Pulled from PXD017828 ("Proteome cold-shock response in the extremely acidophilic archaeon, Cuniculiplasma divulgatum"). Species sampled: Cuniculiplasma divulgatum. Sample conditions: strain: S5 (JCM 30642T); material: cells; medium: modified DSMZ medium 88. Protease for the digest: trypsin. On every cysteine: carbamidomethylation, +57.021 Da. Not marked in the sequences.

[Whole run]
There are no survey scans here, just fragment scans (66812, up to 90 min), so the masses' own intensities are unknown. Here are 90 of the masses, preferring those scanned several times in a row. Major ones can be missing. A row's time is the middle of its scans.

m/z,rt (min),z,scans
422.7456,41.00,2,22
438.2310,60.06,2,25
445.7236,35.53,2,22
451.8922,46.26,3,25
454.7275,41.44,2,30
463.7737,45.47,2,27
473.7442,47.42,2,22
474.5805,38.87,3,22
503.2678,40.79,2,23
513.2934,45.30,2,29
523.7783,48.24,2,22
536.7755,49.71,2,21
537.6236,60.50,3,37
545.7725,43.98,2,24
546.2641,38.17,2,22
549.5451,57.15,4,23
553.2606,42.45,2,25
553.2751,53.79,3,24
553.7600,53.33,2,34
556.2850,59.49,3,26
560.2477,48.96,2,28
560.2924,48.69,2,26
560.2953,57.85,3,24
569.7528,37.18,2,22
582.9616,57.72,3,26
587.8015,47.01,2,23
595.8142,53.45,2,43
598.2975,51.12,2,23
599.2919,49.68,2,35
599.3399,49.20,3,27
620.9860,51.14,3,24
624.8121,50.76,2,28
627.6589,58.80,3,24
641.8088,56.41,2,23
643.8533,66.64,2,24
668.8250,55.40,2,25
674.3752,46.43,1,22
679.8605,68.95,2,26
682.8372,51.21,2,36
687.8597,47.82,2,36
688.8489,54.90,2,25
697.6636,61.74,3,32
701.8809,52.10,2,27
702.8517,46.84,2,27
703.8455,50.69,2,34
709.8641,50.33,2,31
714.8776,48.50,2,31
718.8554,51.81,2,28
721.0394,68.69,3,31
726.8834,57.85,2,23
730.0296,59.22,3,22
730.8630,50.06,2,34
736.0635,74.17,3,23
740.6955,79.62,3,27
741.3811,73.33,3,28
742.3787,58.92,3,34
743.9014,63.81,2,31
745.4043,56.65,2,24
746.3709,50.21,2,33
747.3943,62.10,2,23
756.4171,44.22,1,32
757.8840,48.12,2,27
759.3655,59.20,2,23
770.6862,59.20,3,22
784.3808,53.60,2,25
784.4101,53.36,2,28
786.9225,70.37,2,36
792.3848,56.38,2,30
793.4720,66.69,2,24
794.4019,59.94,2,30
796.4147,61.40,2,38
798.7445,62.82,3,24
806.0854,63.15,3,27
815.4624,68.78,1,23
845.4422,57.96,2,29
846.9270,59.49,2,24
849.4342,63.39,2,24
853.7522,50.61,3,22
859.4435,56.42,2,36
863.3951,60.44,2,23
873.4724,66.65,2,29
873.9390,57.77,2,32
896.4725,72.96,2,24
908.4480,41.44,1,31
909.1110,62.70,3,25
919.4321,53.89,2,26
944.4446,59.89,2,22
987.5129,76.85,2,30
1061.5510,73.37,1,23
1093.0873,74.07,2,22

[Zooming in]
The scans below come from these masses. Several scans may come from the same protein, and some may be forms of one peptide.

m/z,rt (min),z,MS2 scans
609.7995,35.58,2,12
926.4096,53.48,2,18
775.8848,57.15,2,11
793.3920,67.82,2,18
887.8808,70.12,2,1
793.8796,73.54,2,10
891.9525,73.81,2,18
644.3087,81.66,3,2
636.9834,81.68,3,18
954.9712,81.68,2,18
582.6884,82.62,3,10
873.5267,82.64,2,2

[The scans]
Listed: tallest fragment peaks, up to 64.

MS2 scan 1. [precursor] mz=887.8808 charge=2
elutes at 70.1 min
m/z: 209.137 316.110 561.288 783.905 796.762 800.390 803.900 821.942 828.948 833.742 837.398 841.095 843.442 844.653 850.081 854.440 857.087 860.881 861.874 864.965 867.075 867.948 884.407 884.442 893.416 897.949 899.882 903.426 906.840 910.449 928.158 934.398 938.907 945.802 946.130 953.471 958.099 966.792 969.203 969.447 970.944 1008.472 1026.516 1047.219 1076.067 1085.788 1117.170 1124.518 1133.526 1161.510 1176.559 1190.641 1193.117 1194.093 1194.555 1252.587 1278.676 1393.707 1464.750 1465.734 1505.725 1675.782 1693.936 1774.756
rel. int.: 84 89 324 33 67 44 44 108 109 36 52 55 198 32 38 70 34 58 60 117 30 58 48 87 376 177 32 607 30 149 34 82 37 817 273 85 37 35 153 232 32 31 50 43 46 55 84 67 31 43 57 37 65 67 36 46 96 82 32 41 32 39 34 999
Candidates:
- MYDGNAMDMLETLDR 60%
- something unlisted 40%
Assigned peaks: precursor = 1774.756; y10-H2O = 1176.559; y10 = 1194.555

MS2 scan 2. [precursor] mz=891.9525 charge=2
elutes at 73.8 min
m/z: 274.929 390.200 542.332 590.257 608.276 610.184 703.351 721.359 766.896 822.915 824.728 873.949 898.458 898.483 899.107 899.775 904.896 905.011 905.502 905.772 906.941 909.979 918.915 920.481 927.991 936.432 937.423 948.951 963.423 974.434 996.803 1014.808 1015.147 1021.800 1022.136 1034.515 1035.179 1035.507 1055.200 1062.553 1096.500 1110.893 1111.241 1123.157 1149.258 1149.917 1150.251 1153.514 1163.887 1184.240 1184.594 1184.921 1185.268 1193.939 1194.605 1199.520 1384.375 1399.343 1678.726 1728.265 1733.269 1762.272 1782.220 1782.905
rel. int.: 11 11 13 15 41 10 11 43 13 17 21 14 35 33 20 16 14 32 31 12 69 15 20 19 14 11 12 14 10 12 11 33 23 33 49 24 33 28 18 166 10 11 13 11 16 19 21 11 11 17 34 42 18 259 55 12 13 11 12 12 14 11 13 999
Candidates:
- FLESMIPYLGLQDEK 60%
- something unlisted 40%
Assigned peaks: precursor = 1782.905; y9 = 1062.553; b6 = 721.359; b5 = 608.276; b5-H2O = 590.257; b3 = 390.200; b6-H2O = 703.351

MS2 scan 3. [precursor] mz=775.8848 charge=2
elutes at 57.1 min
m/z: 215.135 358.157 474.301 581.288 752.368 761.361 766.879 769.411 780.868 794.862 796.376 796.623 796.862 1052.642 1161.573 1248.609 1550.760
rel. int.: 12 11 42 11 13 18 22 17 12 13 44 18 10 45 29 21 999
Candidates: unidentified

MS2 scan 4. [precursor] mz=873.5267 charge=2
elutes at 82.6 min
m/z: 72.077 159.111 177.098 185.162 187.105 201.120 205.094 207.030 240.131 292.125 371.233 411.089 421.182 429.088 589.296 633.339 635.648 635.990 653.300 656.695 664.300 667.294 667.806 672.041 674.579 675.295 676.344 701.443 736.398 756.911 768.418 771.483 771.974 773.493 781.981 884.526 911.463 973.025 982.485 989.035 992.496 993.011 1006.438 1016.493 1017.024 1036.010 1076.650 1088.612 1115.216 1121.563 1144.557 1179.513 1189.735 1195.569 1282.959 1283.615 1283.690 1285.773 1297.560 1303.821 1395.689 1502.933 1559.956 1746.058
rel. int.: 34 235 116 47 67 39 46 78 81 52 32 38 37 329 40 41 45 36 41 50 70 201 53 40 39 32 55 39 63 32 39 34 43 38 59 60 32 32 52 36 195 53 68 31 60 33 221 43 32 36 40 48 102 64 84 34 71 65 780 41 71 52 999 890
Candidates:
- SVGTVILGFVLNGTLKK 90%
Assigned peaks: y15 = 1559.956; precursor = 1746.058; a2 = 159.111; y10 = 1076.650; y11 = 1189.735; b2 = 187.105; y14 = 1502.933; y15-NH3++ = 771.974; y13++ = 701.443; y7 = 773.493; y15-H2O++ = 771.483; int. GTVI = 371.233

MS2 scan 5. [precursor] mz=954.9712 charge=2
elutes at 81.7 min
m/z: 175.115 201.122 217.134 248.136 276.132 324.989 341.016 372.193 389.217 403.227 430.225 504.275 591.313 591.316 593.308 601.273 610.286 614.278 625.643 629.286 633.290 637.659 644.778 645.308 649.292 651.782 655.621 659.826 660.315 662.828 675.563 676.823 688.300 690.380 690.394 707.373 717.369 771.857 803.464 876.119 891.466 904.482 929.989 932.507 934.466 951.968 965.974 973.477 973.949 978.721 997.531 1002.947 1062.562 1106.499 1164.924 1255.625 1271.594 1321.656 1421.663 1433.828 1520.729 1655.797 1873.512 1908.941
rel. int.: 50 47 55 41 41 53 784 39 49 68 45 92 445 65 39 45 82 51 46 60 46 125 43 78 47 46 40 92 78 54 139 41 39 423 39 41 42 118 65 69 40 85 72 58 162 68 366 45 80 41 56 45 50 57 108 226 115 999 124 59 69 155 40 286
Candidates:
- QFIVDNMEEIVSTLDR 99%
Assigned peaks: y5 = 591.313; y6 = 690.380; precursor = 1908.941; y12 = 1421.663; y4 = 504.275; y11-NH3++ = 645.308; y13 = 1520.729; y3 = 403.227; y7 = 803.464; y8 = 932.507; b9 = 1106.499; b3 = 389.217; b6 = 717.369; a2 = 248.136; b2 = 276.132; b3-NH3 = 372.193

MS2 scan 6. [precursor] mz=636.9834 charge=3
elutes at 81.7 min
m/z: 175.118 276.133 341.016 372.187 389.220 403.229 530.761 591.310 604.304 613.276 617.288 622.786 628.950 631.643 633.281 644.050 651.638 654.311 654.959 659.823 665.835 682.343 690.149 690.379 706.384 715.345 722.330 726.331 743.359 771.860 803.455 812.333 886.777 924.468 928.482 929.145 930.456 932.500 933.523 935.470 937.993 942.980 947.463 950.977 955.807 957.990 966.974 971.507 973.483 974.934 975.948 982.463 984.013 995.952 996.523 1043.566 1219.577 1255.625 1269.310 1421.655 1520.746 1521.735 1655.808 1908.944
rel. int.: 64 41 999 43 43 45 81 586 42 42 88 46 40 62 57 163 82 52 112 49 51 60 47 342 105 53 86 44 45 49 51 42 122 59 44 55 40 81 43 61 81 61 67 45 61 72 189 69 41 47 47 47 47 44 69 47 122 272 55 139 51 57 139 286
The same neutral mass as scan 5, in a different charge state and at about the same time. Shared peaks include scan 5's b3, y3, y5, y6, y7, y8, y12 and y13.
Candidates:
- QFIVDNMEEIVSTLDR 99%
Assigned peaks: y5 = 591.310; y6 = 690.379; precursor = 1908.944; y12 = 1421.655; b10 = 1219.577; y8 = 932.500; y1 = 175.118; y7 = 803.455; y13 = 1520.746; y3 = 403.229; b3-NH3 = 372.187; b3 = 389.220; b2 = 276.133

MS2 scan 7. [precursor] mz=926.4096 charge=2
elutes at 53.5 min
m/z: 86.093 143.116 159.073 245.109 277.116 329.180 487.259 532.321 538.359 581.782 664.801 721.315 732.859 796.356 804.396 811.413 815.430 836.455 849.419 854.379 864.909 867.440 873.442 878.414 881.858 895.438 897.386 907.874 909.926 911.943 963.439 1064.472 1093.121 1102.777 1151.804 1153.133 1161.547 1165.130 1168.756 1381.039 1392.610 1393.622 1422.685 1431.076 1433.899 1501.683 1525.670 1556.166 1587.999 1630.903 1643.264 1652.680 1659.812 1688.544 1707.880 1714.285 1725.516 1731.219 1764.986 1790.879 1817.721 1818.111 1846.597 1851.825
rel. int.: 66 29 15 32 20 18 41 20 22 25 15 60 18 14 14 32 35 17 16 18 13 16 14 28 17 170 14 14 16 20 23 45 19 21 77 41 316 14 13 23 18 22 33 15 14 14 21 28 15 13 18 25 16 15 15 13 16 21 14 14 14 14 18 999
Candidates:
- SIQMNDVDFDEAPAGSR 90%
Assigned peaks: precursor = 1851.825; y10 = 1064.472; y5 = 487.259; y13 isotope = 1393.622; y13 = 1392.610; b3 = 329.180

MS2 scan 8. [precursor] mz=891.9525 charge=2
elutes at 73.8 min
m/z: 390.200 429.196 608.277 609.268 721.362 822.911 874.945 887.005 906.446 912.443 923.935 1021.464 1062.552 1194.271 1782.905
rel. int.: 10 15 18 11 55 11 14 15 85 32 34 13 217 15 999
Candidates:
- FLESMIPYLGLQDEK 60%
- something unlisted 40%
Assigned peaks: precursor = 1782.905; y9 = 1062.552; b6 = 721.362; b5 = 608.277; b3 = 390.200

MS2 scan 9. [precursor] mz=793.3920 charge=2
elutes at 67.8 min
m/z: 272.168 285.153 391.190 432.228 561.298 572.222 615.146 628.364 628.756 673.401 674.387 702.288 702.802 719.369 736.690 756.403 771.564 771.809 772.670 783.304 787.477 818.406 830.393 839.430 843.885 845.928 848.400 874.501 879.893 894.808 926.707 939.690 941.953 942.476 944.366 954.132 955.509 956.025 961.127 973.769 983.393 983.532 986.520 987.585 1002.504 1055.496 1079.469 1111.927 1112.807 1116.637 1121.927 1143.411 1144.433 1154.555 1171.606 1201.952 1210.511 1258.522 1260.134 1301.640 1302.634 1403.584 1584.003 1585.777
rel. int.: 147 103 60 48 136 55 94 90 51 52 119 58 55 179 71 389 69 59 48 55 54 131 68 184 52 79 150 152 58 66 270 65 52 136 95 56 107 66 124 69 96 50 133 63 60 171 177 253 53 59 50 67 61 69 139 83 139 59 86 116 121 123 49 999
Candidates:
- NGLFVIDSFTDTEK 60%
- something unlisted 40%
Assigned peaks: precursor = 1585.777; y9 = 1055.496; y11 isotope = 1302.634; y11 = 1301.640; b3 = 285.153; y10 = 1154.555; b4 = 432.228

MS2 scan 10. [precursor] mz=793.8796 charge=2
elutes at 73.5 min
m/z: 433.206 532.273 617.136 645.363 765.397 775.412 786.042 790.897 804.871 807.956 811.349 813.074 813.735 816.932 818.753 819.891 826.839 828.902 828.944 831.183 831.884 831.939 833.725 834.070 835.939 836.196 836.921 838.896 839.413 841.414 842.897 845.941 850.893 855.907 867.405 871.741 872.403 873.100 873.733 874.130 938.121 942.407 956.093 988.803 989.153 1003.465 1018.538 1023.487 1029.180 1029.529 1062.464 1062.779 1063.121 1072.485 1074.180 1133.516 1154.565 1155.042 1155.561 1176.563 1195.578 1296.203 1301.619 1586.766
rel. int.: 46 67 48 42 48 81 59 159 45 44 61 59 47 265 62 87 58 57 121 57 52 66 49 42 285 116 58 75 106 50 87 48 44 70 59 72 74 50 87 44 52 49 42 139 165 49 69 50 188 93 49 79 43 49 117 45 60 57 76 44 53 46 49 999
Candidates:
- N(deam)GLFVIDSFTDTEK 60%
- something unlisted 40%
Assigned peaks: y10 isotope = 1155.561; b5 = 532.273; y10 = 1154.565; y8 = 942.407; y11 = 1301.619; b4 = 433.206; b6 = 645.363

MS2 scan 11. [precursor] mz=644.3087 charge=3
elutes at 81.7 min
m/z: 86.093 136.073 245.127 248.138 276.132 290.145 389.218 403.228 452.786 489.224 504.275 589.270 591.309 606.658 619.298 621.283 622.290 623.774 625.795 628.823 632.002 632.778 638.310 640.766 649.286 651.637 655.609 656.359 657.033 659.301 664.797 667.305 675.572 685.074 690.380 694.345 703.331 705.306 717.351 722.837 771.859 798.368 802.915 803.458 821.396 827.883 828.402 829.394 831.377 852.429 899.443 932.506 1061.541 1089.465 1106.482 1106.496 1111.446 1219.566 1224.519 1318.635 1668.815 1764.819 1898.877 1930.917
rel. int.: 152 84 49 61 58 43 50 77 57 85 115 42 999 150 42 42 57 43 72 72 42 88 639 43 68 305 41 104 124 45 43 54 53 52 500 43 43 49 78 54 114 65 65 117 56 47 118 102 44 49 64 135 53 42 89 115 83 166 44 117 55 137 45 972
Candidates: no reliable match

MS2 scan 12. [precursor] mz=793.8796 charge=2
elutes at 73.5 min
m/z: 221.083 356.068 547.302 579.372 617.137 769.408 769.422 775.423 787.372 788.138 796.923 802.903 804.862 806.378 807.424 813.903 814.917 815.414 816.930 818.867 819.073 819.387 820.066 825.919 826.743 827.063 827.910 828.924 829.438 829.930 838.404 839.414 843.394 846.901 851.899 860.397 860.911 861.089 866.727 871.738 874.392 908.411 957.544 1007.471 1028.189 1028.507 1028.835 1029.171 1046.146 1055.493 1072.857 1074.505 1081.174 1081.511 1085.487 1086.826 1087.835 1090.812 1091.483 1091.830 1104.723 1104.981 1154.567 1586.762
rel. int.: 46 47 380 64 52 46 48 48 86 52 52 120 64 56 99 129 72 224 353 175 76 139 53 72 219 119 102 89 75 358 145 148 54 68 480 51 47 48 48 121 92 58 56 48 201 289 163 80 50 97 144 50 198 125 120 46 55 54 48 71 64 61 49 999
Candidates:
- N(deam)GLFVIDSFTDTEK 45%
- something unlisted 55%
Assigned peaks: precursor = 1586.762; y9 = 1055.493; y10 = 1154.567

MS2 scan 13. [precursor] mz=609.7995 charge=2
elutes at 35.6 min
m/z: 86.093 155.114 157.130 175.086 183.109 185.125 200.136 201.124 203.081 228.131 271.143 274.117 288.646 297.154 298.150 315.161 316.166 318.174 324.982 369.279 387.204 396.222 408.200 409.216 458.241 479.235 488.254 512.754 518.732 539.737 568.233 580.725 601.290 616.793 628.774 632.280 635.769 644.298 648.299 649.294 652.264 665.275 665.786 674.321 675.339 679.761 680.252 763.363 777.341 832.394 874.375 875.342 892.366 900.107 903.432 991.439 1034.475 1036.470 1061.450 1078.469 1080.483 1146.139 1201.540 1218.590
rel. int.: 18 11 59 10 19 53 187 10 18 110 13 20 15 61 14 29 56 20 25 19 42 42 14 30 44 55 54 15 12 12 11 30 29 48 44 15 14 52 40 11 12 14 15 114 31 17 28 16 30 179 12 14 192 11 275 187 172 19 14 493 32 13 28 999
Candidates:
- AIMAASGEAQNR 99%
Assigned peaks: precursor = 1218.590; y9 = 903.432; y8 = 832.394; y10 = 1034.475; y6 = 674.321; a2 = 157.130; b3 = 316.166; y4 = 488.254; b2 = 185.125; b5 = 458.241; b4 = 387.204; precursor-NH3++ = 601.290

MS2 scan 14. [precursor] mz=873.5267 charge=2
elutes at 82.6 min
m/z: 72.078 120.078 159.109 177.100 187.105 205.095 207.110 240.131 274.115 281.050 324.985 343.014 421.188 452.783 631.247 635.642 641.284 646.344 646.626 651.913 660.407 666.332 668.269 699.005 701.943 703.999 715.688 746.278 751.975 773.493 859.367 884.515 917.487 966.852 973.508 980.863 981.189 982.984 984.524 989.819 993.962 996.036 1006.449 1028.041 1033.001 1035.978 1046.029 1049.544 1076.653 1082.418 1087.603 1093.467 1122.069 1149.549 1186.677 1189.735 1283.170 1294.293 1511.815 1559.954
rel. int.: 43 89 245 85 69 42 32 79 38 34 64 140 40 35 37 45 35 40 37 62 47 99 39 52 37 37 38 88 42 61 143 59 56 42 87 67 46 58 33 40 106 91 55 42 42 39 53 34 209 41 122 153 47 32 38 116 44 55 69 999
The same precursor as scan 4 and at about the same time. Shared peaks include that scan's b2, y7, y10, y11 and y15.
Candidates:
- SVGTVILGFVLNGTLKK 90%
Assigned peaks: y15 = 1559.954; y10 = 1076.653; y11 = 1189.735; imm. F = 120.078; b2 = 187.105; y12++ = 651.913; y7 = 773.493; y6 = 660.407; y14++ = 751.975

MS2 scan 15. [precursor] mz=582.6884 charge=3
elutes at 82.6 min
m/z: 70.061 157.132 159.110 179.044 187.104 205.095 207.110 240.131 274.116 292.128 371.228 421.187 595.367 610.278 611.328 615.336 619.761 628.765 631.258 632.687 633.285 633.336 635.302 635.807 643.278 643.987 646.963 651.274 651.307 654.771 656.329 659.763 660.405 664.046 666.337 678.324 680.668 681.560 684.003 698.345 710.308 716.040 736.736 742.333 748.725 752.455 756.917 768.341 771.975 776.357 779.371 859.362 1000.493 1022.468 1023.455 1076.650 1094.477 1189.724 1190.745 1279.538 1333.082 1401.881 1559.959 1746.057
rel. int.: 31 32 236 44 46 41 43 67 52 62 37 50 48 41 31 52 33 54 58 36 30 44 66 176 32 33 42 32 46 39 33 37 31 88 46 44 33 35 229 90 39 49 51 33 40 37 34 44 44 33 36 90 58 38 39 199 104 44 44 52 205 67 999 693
Same neutral mass as scan 4, at another charge and at about the same time. Shared peaks include that scan's y10, y11 and y15.
Candidates:
- SVGTVILGFVLNGTLKK 90%
Assigned peaks: y15 = 1559.959; precursor = 1746.057; a2 = 159.110; y10 = 1076.650; y13 = 1401.881; y11++ = 595.367; y11 = 1189.724; y15-NH3++ = 771.975; int. GTVI = 371.228; y6 = 660.405

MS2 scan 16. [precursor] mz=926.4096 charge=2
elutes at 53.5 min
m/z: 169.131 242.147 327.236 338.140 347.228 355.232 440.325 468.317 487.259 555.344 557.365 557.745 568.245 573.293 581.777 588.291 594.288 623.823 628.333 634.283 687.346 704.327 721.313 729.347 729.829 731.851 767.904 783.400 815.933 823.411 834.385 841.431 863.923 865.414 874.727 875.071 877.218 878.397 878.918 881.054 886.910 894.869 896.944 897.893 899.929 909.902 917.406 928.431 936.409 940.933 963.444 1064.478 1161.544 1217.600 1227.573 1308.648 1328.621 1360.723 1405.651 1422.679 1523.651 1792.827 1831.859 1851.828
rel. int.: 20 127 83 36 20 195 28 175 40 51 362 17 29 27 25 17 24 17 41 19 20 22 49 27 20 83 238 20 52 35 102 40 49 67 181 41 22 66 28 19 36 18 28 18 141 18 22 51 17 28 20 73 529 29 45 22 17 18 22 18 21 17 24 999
Candidates:
- SIQMNDVDFDEAPAGSR 90%
Assigned peaks: precursor = 1851.828; y10 = 1064.478; y5 = 487.259; precursor-H2O++ = 917.406; y14 = 1523.651; y7 = 687.346

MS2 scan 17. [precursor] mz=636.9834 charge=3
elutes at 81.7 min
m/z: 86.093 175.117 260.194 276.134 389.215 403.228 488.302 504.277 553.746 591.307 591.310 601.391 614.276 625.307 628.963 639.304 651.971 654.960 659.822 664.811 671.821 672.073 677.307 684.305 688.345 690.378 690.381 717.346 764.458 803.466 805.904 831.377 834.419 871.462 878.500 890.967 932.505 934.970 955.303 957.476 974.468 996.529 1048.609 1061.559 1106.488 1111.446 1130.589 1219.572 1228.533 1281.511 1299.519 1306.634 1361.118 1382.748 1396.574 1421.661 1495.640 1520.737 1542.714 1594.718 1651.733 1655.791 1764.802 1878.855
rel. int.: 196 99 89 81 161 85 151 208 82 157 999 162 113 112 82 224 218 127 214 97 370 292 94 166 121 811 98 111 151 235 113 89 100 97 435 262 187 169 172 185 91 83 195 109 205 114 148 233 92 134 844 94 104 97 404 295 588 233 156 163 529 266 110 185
The same precursor as scan 6 and at about the same time. Shared peaks include scan 6's y1, y3, y5, y6, y7, y8, y12 and y13.
Candidates:
- QFIVDNMEEIVSTLDR 99%
Assigned peaks: y5 = 591.310; y6 = 690.378; y12 = 1421.661; y7 = 803.466; b10 = 1219.572; y13 = 1520.737; y4 = 504.277; b9 = 1106.488; imm. L/I = 86.093; y8 = 932.505; b3 = 389.215; b6 = 717.346; y9 = 1061.559; y1 = 175.117; y11 = 1306.634; b7-NH3 = 831.377; y3 = 403.228; b2 = 276.134

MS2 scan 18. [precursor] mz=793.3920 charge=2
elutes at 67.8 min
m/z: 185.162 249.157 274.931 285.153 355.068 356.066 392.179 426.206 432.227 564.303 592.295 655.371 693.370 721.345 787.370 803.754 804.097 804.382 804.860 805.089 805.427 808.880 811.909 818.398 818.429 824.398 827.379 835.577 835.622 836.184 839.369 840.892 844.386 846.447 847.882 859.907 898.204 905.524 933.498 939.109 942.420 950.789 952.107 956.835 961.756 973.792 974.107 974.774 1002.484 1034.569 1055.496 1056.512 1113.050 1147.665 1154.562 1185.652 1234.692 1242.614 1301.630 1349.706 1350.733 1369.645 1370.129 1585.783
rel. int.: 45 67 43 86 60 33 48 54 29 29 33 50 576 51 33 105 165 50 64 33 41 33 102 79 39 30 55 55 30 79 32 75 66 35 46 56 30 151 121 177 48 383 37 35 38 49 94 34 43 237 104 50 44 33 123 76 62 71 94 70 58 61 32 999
Candidates:
- NGLFVIDSFTDTEK 90%
Assigned peaks: precursor = 1585.783; y10 = 1154.562; y9 = 1055.496; y11 = 1301.630; b3 = 285.153; y7 = 827.379; y8 = 942.420; b8 = 846.447; b4 = 432.227

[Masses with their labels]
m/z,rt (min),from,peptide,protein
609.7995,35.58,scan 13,AIMAASGEAQNR,Aminopeptidase (A0A1N5T8T2)
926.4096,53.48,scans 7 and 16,SIQMNDVDFDEAPAGSR,SelB-II domain-containing translation elongation factor (A0A1R4A6T2)
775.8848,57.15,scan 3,not assigned,-
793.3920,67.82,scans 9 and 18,NGLFVIDSFTDTEK,SelB-II domain-containing translation elongation factor (A0A1R4A6T2)
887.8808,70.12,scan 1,MYDGNAMDMLETLDR (uncertain),"SelB-II domain-containing translation elongation factor (A0A1R4A6T2), if the peptide is right"
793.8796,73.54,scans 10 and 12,N(deam)GLFVIDSFTDTEK (uncertain),"SelB-II domain-containing translation elongation factor (A0A1R4A6T2), if the peptide is right"
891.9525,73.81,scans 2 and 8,FLESMIPYLGLQDEK (uncertain),"Aminopeptidase (A0A1N5T8T2), if the peptide is right"
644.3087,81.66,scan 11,not assigned,-
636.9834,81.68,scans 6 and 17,QFIVDNMEEIVSTLDR,Aminopeptidase (A0A1N5T8T2)
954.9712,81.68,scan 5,QFIVDNMEEIVSTLDR,Aminopeptidase (A0A1N5T8T2)
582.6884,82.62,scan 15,SVGTVILGFVLNGTLKK,SelB-II domain-containing translation elongation factor (A0A1R4A6T2)
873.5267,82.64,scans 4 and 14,SVGTVILGFVLNGTLKK,SelB-II domain-containing translation elongation factor (A0A1R4A6T2)

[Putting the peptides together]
- Scans 4, 7, 14, 15, 16 and 18: 3 peptides of SelB-II domain-containing translation elongation factor (CPM_0827, A0A1R4A6T2). These scans cover residues 89-102, 154-170 and 187-203 of its 303 residues. Scans 1, 9, 10 and 12 may belong here too.
- Scans 5, 6, 13 and 17: 2 peptides of Aminopeptidase (CSP5_0502, A0A1N5T8T2). These scans cover residues 706-733 of its 792 residues. Scans 2 and 8 may belong here too.